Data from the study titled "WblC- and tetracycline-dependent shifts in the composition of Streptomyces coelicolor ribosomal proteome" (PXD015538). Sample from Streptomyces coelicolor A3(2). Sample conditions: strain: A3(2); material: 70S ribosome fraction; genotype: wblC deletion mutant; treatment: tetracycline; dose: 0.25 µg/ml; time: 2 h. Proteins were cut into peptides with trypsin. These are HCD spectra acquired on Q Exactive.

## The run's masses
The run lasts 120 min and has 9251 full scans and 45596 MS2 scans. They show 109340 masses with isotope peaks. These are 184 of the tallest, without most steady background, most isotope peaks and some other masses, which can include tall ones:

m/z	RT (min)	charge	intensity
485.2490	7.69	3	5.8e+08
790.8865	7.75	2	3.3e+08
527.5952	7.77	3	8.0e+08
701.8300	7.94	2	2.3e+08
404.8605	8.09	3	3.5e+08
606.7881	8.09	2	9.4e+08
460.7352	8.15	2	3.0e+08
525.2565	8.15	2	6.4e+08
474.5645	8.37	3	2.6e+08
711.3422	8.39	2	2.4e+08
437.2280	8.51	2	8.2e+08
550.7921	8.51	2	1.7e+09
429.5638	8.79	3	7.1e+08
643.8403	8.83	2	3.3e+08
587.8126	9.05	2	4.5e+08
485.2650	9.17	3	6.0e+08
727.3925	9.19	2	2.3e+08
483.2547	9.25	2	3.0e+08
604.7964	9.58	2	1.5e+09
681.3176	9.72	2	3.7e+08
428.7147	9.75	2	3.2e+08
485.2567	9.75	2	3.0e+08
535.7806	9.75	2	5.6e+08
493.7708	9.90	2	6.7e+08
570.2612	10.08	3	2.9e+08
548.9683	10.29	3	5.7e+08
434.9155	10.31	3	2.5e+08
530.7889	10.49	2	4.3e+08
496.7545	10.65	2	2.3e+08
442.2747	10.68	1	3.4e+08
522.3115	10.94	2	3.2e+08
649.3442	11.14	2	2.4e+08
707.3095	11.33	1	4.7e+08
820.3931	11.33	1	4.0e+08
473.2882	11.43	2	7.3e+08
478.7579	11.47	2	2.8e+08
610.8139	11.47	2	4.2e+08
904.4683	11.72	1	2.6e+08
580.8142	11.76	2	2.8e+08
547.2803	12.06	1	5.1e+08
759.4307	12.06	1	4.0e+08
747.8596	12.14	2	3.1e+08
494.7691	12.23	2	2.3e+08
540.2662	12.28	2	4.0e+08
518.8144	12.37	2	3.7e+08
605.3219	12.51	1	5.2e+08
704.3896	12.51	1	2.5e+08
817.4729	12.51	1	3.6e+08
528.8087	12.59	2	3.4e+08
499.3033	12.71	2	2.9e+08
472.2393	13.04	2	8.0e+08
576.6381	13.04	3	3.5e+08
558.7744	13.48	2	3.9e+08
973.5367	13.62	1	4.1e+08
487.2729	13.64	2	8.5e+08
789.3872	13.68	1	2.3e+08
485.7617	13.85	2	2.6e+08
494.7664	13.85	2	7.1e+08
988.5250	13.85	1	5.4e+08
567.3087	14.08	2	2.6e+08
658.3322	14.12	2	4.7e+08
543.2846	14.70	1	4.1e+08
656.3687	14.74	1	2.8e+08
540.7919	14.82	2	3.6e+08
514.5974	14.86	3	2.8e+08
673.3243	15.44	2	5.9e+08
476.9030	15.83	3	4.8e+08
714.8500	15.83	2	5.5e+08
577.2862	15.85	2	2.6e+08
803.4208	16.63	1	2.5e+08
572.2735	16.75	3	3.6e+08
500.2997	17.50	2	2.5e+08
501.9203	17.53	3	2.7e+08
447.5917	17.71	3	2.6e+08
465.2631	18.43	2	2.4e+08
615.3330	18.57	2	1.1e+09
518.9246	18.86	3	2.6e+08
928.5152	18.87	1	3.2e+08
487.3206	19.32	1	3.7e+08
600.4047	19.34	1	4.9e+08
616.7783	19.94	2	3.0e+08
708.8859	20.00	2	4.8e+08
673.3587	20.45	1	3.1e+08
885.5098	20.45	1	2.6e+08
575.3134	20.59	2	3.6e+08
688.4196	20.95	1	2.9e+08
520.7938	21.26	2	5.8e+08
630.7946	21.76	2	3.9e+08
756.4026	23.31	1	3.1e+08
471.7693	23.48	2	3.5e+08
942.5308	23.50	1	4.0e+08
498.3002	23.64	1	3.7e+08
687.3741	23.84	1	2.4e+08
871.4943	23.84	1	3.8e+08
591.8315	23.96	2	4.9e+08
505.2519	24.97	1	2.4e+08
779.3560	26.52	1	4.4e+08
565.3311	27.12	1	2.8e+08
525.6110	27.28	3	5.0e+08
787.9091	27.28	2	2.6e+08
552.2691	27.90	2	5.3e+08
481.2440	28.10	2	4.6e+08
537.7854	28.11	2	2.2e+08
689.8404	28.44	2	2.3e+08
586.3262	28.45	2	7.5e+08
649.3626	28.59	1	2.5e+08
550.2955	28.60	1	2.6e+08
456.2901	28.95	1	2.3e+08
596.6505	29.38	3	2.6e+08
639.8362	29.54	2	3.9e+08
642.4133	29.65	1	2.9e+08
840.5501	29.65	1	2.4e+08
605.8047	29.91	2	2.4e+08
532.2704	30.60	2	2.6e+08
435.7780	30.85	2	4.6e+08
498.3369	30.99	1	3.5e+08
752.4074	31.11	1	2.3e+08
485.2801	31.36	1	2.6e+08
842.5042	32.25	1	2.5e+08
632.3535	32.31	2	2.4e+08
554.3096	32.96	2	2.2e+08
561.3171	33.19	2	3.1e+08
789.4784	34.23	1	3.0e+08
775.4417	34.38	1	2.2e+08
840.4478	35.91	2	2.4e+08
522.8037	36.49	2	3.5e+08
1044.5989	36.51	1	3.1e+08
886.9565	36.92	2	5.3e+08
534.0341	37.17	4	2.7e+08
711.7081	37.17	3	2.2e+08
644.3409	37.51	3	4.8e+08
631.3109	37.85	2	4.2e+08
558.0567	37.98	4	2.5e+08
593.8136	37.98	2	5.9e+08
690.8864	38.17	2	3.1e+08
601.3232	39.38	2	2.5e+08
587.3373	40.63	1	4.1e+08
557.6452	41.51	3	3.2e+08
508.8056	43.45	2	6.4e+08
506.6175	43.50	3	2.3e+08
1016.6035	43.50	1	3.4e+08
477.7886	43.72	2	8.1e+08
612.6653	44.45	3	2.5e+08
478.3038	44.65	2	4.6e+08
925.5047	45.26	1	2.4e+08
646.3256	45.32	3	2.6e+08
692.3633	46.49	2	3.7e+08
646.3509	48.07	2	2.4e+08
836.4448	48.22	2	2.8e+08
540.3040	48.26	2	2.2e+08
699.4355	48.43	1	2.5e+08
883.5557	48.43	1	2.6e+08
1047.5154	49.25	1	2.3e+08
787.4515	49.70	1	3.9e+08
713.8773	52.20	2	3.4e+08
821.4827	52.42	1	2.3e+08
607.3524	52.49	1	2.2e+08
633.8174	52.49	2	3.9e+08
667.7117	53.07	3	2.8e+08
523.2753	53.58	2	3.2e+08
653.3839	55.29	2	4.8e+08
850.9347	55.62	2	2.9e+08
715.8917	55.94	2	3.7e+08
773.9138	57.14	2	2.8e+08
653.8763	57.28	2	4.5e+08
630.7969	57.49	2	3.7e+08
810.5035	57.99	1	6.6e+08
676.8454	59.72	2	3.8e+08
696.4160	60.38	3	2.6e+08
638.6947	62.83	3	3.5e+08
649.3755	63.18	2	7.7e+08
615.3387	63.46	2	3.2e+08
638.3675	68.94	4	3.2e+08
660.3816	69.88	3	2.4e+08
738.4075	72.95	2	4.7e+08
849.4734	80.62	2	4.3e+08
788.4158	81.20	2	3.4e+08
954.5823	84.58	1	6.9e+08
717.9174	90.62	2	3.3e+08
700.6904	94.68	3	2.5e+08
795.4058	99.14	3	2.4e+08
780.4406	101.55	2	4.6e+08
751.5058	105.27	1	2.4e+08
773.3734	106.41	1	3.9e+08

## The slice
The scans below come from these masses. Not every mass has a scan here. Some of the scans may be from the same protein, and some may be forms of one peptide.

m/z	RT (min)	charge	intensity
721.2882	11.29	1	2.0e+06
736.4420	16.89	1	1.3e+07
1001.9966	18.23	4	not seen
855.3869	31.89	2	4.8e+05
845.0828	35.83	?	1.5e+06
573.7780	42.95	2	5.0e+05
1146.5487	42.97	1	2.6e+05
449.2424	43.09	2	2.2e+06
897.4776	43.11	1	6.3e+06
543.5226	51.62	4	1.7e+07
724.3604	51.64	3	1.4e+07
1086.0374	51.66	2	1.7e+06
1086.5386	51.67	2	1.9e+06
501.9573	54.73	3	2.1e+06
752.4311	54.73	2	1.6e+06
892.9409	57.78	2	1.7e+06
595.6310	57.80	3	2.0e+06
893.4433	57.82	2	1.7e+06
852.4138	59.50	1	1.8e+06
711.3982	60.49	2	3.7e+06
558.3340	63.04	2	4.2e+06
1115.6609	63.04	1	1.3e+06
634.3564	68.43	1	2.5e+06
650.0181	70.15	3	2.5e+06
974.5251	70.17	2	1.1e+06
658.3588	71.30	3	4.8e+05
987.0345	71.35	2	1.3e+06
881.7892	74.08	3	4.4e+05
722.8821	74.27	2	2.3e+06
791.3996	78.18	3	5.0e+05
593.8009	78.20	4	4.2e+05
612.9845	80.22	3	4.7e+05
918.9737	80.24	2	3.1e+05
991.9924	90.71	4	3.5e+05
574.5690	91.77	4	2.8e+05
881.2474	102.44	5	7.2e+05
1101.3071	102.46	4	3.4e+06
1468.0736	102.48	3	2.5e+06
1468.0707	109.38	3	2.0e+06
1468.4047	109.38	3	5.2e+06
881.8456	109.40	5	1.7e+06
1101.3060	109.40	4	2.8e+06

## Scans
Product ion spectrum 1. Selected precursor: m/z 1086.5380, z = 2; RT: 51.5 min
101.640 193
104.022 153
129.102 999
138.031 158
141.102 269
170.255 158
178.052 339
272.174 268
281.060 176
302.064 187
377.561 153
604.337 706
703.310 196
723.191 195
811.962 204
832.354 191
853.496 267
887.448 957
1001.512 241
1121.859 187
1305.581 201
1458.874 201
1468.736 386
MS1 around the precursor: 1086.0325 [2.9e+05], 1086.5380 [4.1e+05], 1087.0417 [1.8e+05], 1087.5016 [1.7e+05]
Rank 1: LWKDC[Carbamidomethyl]PELELPADAKETR as its M+1 isotope
Probability correct: 0.35
Fragment assignments:
y5	604.337
y8	887.448
y13	1468.736
b5	703.310
a2	272.174

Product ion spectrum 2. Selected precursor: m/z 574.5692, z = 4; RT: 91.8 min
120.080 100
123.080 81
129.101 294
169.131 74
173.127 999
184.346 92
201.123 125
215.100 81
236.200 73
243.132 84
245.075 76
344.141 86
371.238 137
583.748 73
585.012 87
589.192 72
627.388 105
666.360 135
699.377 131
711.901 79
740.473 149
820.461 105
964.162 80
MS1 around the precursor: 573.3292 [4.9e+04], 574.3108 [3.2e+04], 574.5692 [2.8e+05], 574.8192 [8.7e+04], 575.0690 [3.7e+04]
Rank 1: SIVDEIEERLNKELGAKPVR
Probability correct: 0.60
Fragment assignments:
y3	371.238
y6	627.388
y7	740.473
b2	201.123
a2	173.127
int(EI)	243.132
int(DE)	245.075

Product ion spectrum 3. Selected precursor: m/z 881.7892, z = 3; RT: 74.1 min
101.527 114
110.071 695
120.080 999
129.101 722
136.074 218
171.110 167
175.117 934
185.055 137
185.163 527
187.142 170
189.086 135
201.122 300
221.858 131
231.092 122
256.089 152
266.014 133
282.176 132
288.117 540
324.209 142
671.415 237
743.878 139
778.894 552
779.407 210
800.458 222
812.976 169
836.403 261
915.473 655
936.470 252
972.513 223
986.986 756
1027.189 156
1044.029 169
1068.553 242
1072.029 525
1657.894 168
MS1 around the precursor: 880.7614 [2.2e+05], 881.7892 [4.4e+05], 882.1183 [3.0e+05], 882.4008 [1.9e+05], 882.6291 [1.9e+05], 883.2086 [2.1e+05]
Rank 1: LGVTEGLTSLDANGSAAPALAESWRR as its M+1 isotope
Probability correct: 0.90
Fragment assignments:
y1	175.117
y15 2+	778.894
y16 2+	836.403
y18 2+	936.470
y19 2+	986.986
y21 2+	1072.029
b2	171.110
b11-H2O	1068.553
int(PAL)	282.176
int(TEG)	288.117

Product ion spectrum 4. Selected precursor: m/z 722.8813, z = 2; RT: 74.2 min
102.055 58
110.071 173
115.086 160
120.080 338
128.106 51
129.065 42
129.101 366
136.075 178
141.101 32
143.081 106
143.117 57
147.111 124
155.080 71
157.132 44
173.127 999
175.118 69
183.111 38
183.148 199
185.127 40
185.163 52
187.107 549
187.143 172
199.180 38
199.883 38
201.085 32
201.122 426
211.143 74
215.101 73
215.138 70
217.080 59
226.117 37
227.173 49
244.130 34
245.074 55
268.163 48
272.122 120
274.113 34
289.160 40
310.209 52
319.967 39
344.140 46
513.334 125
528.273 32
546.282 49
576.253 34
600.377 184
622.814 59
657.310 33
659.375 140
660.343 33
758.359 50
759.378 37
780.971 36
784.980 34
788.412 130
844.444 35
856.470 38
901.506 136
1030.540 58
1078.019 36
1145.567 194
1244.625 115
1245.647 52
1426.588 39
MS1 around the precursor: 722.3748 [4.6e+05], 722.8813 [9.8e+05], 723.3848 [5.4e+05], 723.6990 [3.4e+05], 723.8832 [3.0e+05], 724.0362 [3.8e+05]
Rank 1: SIVDEIEERLNK
Probability correct: 0.99
Fragment assignments:
y1	147.111
y5	659.375
y6	788.412
y7	901.506
y8	1030.540
y9	1145.567
y10	1244.625
y10 2+	622.814
b2	201.122
y1-H2O	129.101
y2-NH3	244.130
b2-H2O	183.111
a2	173.127
int(VDE)	344.140
int(IEER)	528.273
imm. E	102.055

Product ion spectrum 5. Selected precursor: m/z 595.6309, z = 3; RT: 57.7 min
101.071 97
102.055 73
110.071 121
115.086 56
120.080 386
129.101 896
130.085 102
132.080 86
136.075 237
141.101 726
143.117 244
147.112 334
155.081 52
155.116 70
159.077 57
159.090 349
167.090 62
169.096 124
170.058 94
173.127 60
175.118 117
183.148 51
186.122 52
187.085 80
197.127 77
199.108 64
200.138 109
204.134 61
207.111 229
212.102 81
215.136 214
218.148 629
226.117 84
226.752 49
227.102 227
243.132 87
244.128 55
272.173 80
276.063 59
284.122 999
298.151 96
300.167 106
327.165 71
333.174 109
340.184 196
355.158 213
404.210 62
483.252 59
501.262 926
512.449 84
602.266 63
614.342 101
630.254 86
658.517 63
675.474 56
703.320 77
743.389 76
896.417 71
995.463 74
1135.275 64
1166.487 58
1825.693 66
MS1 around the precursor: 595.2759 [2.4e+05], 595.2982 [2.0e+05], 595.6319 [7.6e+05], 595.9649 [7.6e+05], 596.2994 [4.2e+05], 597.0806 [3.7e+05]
Rank 1: LWKDC[Carbamidomethyl]PELELPADAK
Probability correct: 0.98
Fragment assignments:
y1	147.112
y2	218.148
y3	333.174
y3 2+	167.090
y4	404.210
y5	501.262
y6	614.342
y7	743.389
b2	300.167
b5	703.320
y1-H2O	129.101
y1-NH3	130.085
y2-H2O	200.138
y5-H2O	483.252
a2	272.173
int(PAD)	284.122
int(PEL)	340.184
int(PADA)	355.158
imm. E	102.055
imm. W	159.090

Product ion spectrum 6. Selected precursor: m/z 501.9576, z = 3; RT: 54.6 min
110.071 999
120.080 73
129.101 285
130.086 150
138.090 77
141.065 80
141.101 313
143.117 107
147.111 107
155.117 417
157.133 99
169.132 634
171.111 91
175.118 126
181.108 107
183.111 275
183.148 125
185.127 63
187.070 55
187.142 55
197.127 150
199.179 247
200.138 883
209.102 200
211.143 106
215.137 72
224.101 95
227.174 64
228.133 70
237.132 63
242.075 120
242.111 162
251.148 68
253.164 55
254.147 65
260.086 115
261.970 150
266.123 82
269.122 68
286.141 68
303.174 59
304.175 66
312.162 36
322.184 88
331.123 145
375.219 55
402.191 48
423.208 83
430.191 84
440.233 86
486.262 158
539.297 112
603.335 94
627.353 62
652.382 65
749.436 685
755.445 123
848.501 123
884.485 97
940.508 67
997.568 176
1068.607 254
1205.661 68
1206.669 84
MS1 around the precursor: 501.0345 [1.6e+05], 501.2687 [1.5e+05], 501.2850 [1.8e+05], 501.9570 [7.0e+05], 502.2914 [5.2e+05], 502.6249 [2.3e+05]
Rank 1: ILGSDAVVPLVHQR
Probability correct: 0.99
Fragment assignments:
y1	175.118
y2	303.174
y3	440.233
y4	539.297
y5	652.382
y6	749.436
y6 2+	375.219
y7	848.501
b2	227.174
y3-NH3	423.208
a2	199.179
int(GSD-H2O)	242.075
int(GSD)	260.086
int(GSDA)	331.123
imm. H	110.071

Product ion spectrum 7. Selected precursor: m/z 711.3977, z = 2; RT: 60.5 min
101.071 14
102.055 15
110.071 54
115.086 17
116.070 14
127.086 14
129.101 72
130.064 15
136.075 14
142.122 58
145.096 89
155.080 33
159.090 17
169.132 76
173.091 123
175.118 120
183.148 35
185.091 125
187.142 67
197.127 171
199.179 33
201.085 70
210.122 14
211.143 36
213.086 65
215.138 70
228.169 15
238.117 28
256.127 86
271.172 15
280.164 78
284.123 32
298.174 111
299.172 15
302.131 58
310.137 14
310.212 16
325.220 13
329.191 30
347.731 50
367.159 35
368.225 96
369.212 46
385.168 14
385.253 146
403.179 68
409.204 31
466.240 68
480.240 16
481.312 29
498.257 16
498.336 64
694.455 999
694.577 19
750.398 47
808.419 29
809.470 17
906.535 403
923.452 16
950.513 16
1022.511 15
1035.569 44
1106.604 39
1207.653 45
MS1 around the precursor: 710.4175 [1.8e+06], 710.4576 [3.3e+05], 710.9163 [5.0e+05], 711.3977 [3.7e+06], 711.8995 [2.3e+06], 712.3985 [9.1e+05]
Rank 1: ITTAEPDPVLPLR
Probability correct: 0.99
Fragment assignments:
y1	175.118
y3	385.253
y4	498.336
y6	694.455
y6 2+	347.731
y8	906.535
y9	1035.569
y10	1106.604
y11	1207.653
b2	215.138
y2-NH3	271.172
y3-NH3	368.225
y4-NH3	481.312
b2-H2O	197.127
b3-H2O	298.174
b4-H2O	369.212
b5-H2O	498.257
a2	187.142
int(TA-CO)	145.096
int(TA-H2O)	155.080
int(TA)	173.091
int(LP-CO)	183.148
int(PD-CO)	185.091
int(AE)	201.085
int(LP)	211.143
int(PD)	213.086
int(TAE-H2O)	284.123
int(TAE)	302.131
int(PDP)	310.137
int(PVL)	310.212
int(TTAE)	403.179
int(PDPV)	409.204
imm. E	102.055

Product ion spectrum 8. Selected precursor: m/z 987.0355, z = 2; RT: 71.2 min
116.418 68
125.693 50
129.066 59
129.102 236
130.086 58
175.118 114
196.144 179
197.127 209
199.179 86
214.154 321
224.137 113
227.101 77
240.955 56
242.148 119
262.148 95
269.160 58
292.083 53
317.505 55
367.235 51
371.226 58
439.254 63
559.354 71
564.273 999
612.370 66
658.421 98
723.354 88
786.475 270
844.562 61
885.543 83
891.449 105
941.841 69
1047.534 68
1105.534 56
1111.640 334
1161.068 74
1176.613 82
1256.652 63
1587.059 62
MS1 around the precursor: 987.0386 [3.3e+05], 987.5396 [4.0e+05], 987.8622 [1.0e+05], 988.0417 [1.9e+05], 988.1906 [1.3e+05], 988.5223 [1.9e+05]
Rank 1: IITGVAGSVQGVVLDPYER
Probability correct: 0.90
Fragment assignments:
y1	175.118
y4	564.273
y7	891.449
y9	1047.534
b7	612.370
y11-H2O	1256.652
b4-H2O	367.235
a2	199.179
int(ITGV)	371.226

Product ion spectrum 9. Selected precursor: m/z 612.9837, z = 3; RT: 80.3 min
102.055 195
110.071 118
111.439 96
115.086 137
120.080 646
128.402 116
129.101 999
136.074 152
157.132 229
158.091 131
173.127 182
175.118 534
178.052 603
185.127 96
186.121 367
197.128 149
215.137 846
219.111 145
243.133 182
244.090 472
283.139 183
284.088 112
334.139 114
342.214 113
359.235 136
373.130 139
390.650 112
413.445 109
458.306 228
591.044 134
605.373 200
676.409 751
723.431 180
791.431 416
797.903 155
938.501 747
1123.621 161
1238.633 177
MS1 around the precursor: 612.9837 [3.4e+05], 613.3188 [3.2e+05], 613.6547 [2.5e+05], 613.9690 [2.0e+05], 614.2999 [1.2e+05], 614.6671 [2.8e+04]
Rank 1: LEGDALDGKFDAFVLAR
Probability correct: 0.99
Fragment assignments:
y1	175.118
y3	359.235
y4	458.306
y5	605.373
y6	676.409
y7	791.431
y8	938.501
y10	1123.621
y11	1238.633
y15 2+	797.903
b2	243.133
y1-NH3	158.091
y3-NH3	342.214
a2	215.137
int(AL-CO)	157.132
int(AL)	185.127
int(GK)	186.121
int(AF)	219.111
int(GDA)	244.090
int(FDA)	334.139
int(EGDA)	373.130
imm. E	102.055
imm. F	120.080

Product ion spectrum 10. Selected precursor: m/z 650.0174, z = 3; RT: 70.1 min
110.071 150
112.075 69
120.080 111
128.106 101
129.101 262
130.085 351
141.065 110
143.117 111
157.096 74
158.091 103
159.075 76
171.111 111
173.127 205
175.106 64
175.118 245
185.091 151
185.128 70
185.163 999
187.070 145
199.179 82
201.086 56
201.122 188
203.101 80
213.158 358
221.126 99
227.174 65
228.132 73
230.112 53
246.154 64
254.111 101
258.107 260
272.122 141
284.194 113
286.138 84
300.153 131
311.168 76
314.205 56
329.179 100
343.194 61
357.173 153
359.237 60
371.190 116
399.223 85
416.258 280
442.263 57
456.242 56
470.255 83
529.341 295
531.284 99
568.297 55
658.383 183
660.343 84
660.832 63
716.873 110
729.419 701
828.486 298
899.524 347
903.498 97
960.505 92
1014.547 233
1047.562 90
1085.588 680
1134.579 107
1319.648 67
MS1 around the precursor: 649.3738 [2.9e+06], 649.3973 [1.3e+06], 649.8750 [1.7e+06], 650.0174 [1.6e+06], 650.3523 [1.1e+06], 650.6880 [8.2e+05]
Rank 1: TTSLLLNASSGPFKDAGLR
Probability correct: 0.99
Fragment assignments:
y1	175.118
y4	416.258
y5	531.284
y8	903.498
y10	1047.562
y11	1134.579
y13	1319.648
y14 2+	716.873
b2	203.101
y1-NH3	158.091
b2-H2O	185.091
b3-H2O	272.122
a2	175.106
imm. F	120.080
Another precursor seems to contribute: VIADAVAEGLIAR (2+, m/z 649.37): b2 213.158, y2 246.154, b3 284.194, y3 359.237, b4 399.223, b5 470.255, y5 529.341, y6 658.383, y7 729.419, y8 828.486, y9 899.524, y10 1014.547, y11 1085.588

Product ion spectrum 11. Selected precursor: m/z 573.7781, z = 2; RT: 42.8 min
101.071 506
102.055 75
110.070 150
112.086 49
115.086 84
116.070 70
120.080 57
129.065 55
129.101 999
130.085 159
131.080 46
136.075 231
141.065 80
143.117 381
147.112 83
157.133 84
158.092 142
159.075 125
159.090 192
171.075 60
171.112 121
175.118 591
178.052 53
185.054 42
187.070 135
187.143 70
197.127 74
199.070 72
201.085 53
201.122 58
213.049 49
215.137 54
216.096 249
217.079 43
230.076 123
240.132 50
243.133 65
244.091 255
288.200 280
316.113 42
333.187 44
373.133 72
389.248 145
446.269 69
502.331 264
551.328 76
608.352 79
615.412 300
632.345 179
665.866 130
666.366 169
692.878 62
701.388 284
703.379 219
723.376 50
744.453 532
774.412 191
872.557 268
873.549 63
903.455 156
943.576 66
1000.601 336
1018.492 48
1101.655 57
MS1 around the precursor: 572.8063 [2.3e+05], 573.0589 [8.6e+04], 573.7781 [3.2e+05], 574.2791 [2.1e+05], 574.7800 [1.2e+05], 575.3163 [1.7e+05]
Rank 1: [Carbamidomethyl]-ADEAAWLSAR
Probability correct: 0.85
Fragment assignments:
y1	175.118
y3	333.187
y4	446.269
y5	632.345
y6	703.379
y7	774.412
y8	903.455
y9	1018.492
b1	129.065
b2	244.091
b3	373.133
y1-NH3	158.092
a1	101.071
a2	216.096
int(DEA)	316.113
imm. E	102.055
imm. R-NH3	112.086
imm. W	159.090

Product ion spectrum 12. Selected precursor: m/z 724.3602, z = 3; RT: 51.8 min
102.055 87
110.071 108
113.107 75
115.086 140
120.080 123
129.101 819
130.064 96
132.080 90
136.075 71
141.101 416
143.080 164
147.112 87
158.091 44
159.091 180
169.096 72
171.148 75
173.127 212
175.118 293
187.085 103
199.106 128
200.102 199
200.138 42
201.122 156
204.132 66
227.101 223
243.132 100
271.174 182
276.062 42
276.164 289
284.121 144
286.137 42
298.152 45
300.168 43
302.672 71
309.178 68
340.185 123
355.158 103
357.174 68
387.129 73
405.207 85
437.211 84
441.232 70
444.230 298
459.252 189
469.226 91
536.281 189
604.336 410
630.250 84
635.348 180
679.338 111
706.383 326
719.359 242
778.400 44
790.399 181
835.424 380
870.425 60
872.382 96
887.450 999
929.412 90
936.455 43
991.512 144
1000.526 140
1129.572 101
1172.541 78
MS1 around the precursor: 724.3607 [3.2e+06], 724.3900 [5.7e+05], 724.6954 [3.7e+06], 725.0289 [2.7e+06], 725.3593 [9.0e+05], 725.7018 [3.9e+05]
Relative to scan 5, this peptide measures about 386.19 Da heavier. The peaks in common include scan 5's b2. Moved by the same mass: scan 5's y2 to 604.336 (y5 here), y3 to 719.359 (y6 here), y4 to 790.399 (y7 here), y5 to 887.450 (y8 here), y6 to 1000.526 (y9 here).
Rank 1: LWKDC[Carbamidomethyl]PELELPADAKETR
Probability correct: 0.99
Fragment assignments:
y1	175.118
y2	276.164
y3	405.207
y5	604.336
y5 2+	302.672
y6	719.359
y7	790.399
y8	887.450
y8 2+	444.230
y9	1000.526
y10	1129.572
y16 2+	936.455
b2	300.168
b7	929.412
y1-NH3	158.091
y8-NH3	870.425
int(PAD)	284.121
int(PEL)	340.185
int(PADA)	355.158
int(C[Carbamidomethyl]PE)	387.129
int(PELE)	469.226
imm. E	102.055
imm. W	159.091

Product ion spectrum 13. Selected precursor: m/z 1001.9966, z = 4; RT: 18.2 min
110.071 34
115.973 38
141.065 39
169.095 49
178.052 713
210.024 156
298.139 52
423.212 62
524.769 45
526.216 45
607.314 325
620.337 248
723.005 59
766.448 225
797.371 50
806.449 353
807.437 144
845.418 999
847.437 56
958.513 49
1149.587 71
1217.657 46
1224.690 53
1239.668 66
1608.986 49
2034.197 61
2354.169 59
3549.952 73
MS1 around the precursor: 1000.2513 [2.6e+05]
Rank 1: [Gln->pyro-Glu]-QRTVYVDPYTGEVRGALTTWFGSTPLATWLDDLHR
Probability correct: 0.60
Fragment assignments:
y10	1239.668
y10 2+	620.337
b7	845.418
b7 2+	423.212
imm. H	110.071

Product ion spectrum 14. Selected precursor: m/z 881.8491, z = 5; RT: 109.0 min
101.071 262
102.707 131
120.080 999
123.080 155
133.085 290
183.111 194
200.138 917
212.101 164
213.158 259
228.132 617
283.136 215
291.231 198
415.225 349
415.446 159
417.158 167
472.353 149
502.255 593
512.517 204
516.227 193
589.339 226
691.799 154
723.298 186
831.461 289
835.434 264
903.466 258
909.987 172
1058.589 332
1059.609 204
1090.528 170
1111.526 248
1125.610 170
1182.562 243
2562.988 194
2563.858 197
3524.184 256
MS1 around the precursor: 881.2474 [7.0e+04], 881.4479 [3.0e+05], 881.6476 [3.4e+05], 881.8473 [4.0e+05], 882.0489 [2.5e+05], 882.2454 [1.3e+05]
Rank 1: NLPQIHILEPGQLNTYDVLVSDDVVFTQAAFESFVSGPNK as its M+3 isotope
Probability correct: 0.55
Fragment assignments:
y4	415.225
y5	502.255
y8	835.434
y10	1111.526
y11	1182.562
b2	228.132
b9	1058.589
a2	200.138
int(PN)	212.101
int(VL)	213.158
int(PGQ)	283.136
int(VSDD)	417.158
int(PQIHI)	589.339
imm. Q	101.071
imm. F	120.080

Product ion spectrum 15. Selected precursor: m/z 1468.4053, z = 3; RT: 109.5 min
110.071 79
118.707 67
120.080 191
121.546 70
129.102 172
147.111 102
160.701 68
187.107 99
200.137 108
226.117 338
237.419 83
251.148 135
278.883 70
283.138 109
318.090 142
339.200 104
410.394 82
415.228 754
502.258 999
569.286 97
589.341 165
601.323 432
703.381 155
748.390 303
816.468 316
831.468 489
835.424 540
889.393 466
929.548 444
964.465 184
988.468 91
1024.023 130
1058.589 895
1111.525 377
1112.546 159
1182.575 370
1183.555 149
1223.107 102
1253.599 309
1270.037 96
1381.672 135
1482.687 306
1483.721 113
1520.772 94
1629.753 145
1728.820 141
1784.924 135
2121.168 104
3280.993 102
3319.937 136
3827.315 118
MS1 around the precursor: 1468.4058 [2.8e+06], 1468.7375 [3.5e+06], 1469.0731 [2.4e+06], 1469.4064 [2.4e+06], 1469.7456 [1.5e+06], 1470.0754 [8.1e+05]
Rank 1: NLPQIHILEPGQLN[Deamidated]TYDVLVSDDVVFTQAAFESFVSGPNK
Probability correct: 0.55
Alternatives: NLPQIHILEPGQLNTYDVLVSDDVVFTQAAFESFVSGPNK as its M+1 isotope (0.25); NLPQIHILEPGQ[Deamidated]LNTYDVLVSDDVVFTQAAFESFVSGPNK (0.10)
The 1 Da shift has two readings: isotope or deamidation.
Fragment assignments, taking the likeliest candidate:
y1	147.111
y4	415.228
y5	502.258
y6	601.323
y7	748.390
y8	835.424
y9	964.465
y10	1111.525
y11	1182.575
y12	1253.599
y13	1381.672
y14	1482.687
y15	1629.753
b6	703.381
b7	816.468
b8	929.548
b9	1058.589
b18 2+	1024.023
y1-H2O	129.102
y32-H2O 2+	1728.820
a2	200.137
int(VS)	187.107
int(PQ)	226.117
int(IH)	251.148
int(PGQ)	283.138
int(SDD)	318.090
int(LPQ)	339.200
int(PQIHI)	589.341
imm. H	110.071
imm. F	120.080

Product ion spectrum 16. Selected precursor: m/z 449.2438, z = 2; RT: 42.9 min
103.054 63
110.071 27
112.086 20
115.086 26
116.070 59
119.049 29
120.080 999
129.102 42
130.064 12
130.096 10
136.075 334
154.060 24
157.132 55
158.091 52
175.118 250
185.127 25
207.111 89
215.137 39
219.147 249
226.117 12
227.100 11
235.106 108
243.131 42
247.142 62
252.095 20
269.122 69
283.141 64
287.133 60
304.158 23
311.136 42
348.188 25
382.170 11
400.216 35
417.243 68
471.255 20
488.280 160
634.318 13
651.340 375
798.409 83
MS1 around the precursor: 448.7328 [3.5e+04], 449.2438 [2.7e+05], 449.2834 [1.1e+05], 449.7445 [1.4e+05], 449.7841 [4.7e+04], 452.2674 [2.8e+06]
Rank 1: VFYALER
Probability correct: 0.99
Fragment assignments:
y1	175.118
y2	304.158
y3	417.243
y4	488.280
y5	651.340
y6	798.409
b2	247.142
y1-NH3	158.091
y2-NH3	287.133
y3-NH3	400.216
y4-NH3	471.255
y5-NH3	634.318
a2	219.147
int(AL-CO)	157.132
int(AL)	185.127
int(YA-CO)	207.111
int(LE-CO)	215.137
int(YA)	235.106
int(LE)	243.131
int(FY-CO)	283.141
int(FY)	311.136
int(YAL)	348.188
imm. R-NH3	112.086
imm. F	120.080
imm. Y	136.075

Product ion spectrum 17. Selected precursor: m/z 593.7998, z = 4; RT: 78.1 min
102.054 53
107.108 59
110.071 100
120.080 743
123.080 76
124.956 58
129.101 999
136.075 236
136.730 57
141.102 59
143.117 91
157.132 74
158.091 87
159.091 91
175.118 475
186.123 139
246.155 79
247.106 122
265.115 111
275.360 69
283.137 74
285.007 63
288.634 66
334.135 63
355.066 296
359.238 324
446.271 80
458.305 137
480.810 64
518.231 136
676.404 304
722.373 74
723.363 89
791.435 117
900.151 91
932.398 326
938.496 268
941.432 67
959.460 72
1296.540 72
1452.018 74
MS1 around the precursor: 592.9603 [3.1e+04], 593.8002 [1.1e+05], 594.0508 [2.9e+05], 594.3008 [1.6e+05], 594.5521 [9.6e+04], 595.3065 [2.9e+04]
Relative to scan 9, the neutral mass is about 535.24 Da heavier. Shared peaks include that scan's y1, y3, y4, y6, y7 and y8.
Rank 1: EYSRLEGDALDGKFDAFVLAR
Probability correct: 0.90
Fragment assignments:
y1	175.118
y2	246.155
y3	359.238
y4	458.305
y6	676.404
y7	791.435
y8	938.496
y1-NH3	158.091
b4-H2O	518.231
b8-H2O	932.398
a1	102.054
a2	265.115
int(GK)	186.123
int(FDA)	334.135
imm. F	120.080
imm. Y	136.075

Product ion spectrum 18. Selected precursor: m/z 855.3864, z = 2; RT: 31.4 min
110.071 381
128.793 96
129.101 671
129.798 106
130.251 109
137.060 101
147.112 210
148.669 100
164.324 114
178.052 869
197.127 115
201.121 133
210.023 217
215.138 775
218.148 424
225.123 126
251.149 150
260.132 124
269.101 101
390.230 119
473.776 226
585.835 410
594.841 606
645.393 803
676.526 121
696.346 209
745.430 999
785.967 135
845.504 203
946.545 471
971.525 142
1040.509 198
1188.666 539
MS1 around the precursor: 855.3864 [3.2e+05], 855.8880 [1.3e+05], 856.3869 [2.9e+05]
Rank 1: no peptide assigned

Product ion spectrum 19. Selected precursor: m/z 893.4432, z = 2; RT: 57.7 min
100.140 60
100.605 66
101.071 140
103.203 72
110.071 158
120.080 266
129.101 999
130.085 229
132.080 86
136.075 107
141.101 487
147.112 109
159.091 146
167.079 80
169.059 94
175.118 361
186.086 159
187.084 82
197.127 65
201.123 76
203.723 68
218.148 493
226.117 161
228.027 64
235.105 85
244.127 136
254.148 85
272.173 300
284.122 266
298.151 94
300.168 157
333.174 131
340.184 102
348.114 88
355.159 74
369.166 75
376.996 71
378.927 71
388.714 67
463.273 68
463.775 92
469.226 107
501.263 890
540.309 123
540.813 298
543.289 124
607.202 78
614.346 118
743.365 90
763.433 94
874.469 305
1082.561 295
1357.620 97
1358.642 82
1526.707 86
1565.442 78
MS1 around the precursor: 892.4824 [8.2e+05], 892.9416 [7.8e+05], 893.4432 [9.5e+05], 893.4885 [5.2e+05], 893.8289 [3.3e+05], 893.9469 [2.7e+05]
Rank 1: LWKDC[Carbamidomethyl]PELELPADAK as its M+1 isotope
Probability correct: 0.99
Fragment assignments:
y1	147.112
y2	218.148
y3	333.174
y5	501.263
y6	614.346
y10	1082.561
y12	1357.620
y13 2+	743.365
b2	300.168
b4	543.289
y1-H2O	129.101
y1-NH3	130.085
y2-NH3	201.123
a2	272.173
int(PAD)	284.122
int(PEL)	340.184
int(PADA)	355.159
int(PELE)	469.226
imm. W	159.091

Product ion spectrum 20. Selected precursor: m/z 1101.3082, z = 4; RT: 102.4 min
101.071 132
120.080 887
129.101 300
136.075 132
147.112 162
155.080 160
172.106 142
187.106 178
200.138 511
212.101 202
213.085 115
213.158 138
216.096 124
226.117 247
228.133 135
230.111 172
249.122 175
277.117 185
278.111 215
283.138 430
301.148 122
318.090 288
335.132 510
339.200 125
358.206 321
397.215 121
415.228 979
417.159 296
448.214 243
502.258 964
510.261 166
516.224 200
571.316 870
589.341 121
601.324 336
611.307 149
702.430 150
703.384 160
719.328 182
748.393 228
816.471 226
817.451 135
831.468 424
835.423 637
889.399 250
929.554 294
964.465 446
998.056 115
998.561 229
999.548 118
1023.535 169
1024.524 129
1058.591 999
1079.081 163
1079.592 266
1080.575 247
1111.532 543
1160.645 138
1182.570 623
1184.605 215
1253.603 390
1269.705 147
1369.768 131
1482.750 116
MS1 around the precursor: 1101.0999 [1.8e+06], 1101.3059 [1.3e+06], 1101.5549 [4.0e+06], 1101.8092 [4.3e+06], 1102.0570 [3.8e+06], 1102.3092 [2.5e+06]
Rank 1: NLPQIHILEPGQLNTYDVLVSDDVVFTQAAFESFVSGPNK
Probability correct: 0.90
Fragment assignments:
y1	147.112
y3	358.206
y4	415.228
y5	502.258
y6	601.324
y7	748.393
y8	835.423
y9	964.465
y10	1111.532
y11	1182.570
y12	1253.603
b2	228.133
b6	703.384
b7	816.471
b8	929.554
b9	1058.591
b18 2+	1023.535
y1-H2O	129.101
y4-H2O	397.215
a2	200.138
int(PG)	155.080
int(VS)	187.106
int(PN)	212.101
int(VL)	213.158
int(NT)	216.096
int(PQ)	226.117
int(TQ)	230.111
int(FT)	249.122
int(FE)	277.117
int(PGQ)	283.138
int(TQA)	301.148
int(SDD)	318.090
int(LPQ)	339.200
int(VSDD)	417.159
int(FTQA)	448.214
int(PGQLN)	510.261
int(PQIHI)	589.341
int(PGQLNT)	611.307
imm. Q	101.071
imm. F	120.080
imm. Y	136.075

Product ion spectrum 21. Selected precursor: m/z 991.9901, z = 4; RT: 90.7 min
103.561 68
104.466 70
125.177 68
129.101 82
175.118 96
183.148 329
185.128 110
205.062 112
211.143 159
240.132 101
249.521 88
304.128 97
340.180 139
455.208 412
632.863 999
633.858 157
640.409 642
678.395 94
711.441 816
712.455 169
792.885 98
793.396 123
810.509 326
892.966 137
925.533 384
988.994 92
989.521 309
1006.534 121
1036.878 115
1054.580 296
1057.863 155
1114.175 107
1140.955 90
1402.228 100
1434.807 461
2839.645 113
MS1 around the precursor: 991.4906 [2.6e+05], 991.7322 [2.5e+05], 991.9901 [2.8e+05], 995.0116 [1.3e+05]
Rank 1: unknown

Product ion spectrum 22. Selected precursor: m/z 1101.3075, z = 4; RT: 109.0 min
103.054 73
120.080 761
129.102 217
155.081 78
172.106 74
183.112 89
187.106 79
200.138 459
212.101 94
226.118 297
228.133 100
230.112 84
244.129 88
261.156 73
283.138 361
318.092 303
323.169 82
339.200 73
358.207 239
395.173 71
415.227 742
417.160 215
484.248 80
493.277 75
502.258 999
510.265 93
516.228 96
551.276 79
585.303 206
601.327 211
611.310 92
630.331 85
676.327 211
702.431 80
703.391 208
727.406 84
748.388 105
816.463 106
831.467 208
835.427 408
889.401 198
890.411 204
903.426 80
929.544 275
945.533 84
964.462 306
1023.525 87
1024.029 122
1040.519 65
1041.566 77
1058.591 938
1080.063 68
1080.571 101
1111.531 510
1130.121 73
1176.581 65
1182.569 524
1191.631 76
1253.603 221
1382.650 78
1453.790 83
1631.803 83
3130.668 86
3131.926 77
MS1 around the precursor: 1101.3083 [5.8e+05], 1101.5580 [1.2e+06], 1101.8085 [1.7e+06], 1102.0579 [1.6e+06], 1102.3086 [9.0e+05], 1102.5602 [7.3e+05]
Same precursor as scan 20, but 7 min later. Shared peaks include that scan's y5, y6, y7, y8, y9, y10, y11 and y12.
Rank 1: NLPQIHILEPGQLNTYDVLVSDDVVFTQAAFESFVSGPNK
Probability correct: 0.90
Fragment assignments:
y2	261.156
y3	358.207
y4	415.227
y5	502.258
y6	601.327
y7	748.388
y8	835.427
y9	964.462
y10	1111.531
y11	1182.569
y12	1253.603
b2	228.133
b6	703.391
b7	816.463
b8	929.544
b9	1058.591
b13	1453.790
b13 2+	727.406
b18 2+	1023.525
b19 2+	1080.063
y1-H2O	129.102
y2-NH3	244.129
y5-H2O	484.248
b9-NH3	1041.566
a2	200.138
int(PG)	155.081
int(VS)	187.106
int(PN)	212.101
int(PQ)	226.118
int(TQ)	230.112
int(PGQ)	283.138
int(SDD)	318.092
int(LPQ)	339.200
int(VSDD)	417.160
int(PGQLN)	510.265
int(PGQLNT)	611.310
imm. F	120.080
b18 2+ iso1	1024.029
b19 2+ iso1	1080.571

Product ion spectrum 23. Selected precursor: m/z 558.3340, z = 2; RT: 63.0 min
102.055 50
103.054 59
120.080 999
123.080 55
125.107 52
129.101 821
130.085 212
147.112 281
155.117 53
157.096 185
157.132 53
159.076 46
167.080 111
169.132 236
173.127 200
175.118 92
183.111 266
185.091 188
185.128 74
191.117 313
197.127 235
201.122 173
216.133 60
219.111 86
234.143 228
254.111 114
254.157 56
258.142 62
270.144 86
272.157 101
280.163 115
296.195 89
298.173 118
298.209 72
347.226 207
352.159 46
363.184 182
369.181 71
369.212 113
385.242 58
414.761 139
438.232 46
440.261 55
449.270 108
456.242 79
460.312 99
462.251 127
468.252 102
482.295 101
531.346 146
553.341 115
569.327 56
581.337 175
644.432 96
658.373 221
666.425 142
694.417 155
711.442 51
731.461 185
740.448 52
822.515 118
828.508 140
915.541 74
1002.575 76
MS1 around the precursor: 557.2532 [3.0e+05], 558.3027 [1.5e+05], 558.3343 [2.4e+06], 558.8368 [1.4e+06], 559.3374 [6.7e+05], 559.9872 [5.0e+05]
Rank 1: LSSPSLAILSK
Probability correct: 0.99
Fragment assignments:
y1	147.112
y2	234.143
y3	347.226
y4	460.312
y5	531.346
y6	644.432
y7	731.461
y8	828.508
y8 2+	414.761
y9	915.541
y10	1002.575
b2	201.122
y1-H2O	129.101
y1-NH3	130.085
y2-H2O	216.133
y9-H2O 2+	449.270
b2-H2O	183.111
b3-H2O	270.144
a2	173.127
int(SLA)	272.157
int(PSL-H2O)	280.163
int(PSL)	298.173
int(LAI)	298.209
int(PSLA)	369.212
int(SLAI)	385.242
int(PSLAI)	482.295

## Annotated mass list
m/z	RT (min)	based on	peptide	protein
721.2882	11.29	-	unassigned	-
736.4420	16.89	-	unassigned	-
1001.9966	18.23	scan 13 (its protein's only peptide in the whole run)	[Gln->pyro-Glu]-QRTVYVDPYTGEVRGALTTWFGSTPLATWLDDLHR (uncertain)	Integral membrane protein (Q93J57), if the peptide is right (rests on one peptide)
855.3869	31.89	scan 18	unassigned	-
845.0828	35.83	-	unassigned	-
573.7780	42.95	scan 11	[Carbamidomethyl]-ADEAAWLSAR	rplD
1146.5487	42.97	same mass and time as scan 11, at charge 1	[Carbamidomethyl]-ADEAAWLSAR	rplD
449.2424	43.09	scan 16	VFYALER	rsfS
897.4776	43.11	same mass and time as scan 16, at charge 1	VFYALER	rsfS
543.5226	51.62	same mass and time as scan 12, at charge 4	LWKDC[Carbamidomethyl]PELELPADAKETR	rsfS
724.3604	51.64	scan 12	LWKDC[Carbamidomethyl]PELELPADAKETR	rsfS
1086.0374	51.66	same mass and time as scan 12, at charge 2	LWKDC[Carbamidomethyl]PELELPADAKETR	rsfS
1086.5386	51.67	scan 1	LWKDC[Carbamidomethyl]PELELPADAKETR as its M+1 isotope (only a guess)	rsfS, if the peptide is right
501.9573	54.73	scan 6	ILGSDAVVPLVHQR	Solute-binding lipoprotein (O86690)
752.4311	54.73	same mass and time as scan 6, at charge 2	ILGSDAVVPLVHQR	Solute-binding lipoprotein (O86690)
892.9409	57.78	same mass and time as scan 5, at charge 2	LWKDC[Carbamidomethyl]PELELPADAK	rsfS
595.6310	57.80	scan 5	LWKDC[Carbamidomethyl]PELELPADAK	rsfS
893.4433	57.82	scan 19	LWKDC[Carbamidomethyl]PELELPADAK as its M+1 isotope	rsfS
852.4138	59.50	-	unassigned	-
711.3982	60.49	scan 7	ITTAEPDPVLPLR	Solute-binding lipoprotein (O86690)
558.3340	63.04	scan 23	LSSPSLAILSK	Solute-binding lipoprotein (O86690)
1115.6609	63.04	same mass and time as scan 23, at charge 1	LSSPSLAILSK	Solute-binding lipoprotein (O86690)
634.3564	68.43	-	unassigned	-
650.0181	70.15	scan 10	TTSLLLNASSGPFKDAGLR	Solute-binding lipoprotein (O86690)
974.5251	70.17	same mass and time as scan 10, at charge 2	TTSLLLNASSGPFKDAGLR	Solute-binding lipoprotein (O86690)
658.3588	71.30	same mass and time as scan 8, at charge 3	IITGVAGSVQGVVLDPYER	Solute-binding lipoprotein (O86690)
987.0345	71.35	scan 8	IITGVAGSVQGVVLDPYER	Solute-binding lipoprotein (O86690)
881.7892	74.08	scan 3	LGVTEGLTSLDANGSAAPALAESWRR as its M+1 isotope	Solute-binding lipoprotein (O86690)
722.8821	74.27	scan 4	SIVDEIEERLNK	rsfS
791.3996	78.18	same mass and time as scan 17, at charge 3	EYSRLEGDALDGKFDAFVLAR	Solute-binding lipoprotein (O86690)
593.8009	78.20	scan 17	EYSRLEGDALDGKFDAFVLAR	Solute-binding lipoprotein (O86690)
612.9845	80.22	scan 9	LEGDALDGKFDAFVLAR	Solute-binding lipoprotein (O86690)
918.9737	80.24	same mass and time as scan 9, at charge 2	LEGDALDGKFDAFVLAR	Solute-binding lipoprotein (O86690)
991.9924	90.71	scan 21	unassigned	-
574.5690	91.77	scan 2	SIVDEIEERLNKELGAKPVR (uncertain)	rsfS, if the peptide is right
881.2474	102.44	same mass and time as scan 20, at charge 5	NLPQIHILEPGQLNTYDVLVSDDVVFTQAAFESFVSGPNK	rplD
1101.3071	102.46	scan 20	NLPQIHILEPGQLNTYDVLVSDDVVFTQAAFESFVSGPNK	rplD
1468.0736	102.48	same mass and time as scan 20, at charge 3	NLPQIHILEPGQLNTYDVLVSDDVVFTQAAFESFVSGPNK	rplD
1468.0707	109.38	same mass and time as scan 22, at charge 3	NLPQIHILEPGQLNTYDVLVSDDVVFTQAAFESFVSGPNK	rplD
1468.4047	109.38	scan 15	NLPQIHILEPGQLN[Deamidated]TYDVLVSDDVVFTQAAFESFVSGPNK (uncertain)	rplD
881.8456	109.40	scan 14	NLPQIHILEPGQLNTYDVLVSDDVVFTQAAFESFVSGPNK as its M+3 isotope (uncertain)	rplD, if the peptide is right
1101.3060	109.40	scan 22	NLPQIHILEPGQLNTYDVLVSDDVVFTQAAFESFVSGPNK	rplD

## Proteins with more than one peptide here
- Scans 3, 6, 7, 8, 9, 10, 17 and 23: 8 peptides of Solute-binding lipoprotein (SCO6644, O86690). These scans cover residues 69-94, 154-177, 272-290, 382-402 and 462-494 of its 503 residues.
- Scans 4, 5, 12, 16 and 19: 4 peptides of Ribosomal silencing factor RsfS (rsfS, Q9RDK9). These scans cover residues 54-65 and 101-125 of its 148 residues. Scans 1 and 2 may belong here too.
- Scans 11, 15, 20 and 22: 2 peptides of Large ribosomal subunit protein uL4 (rplD, Q9L0D9). These scans cover residues 161-210 of its 219 residues. Scan 14 may belong here too.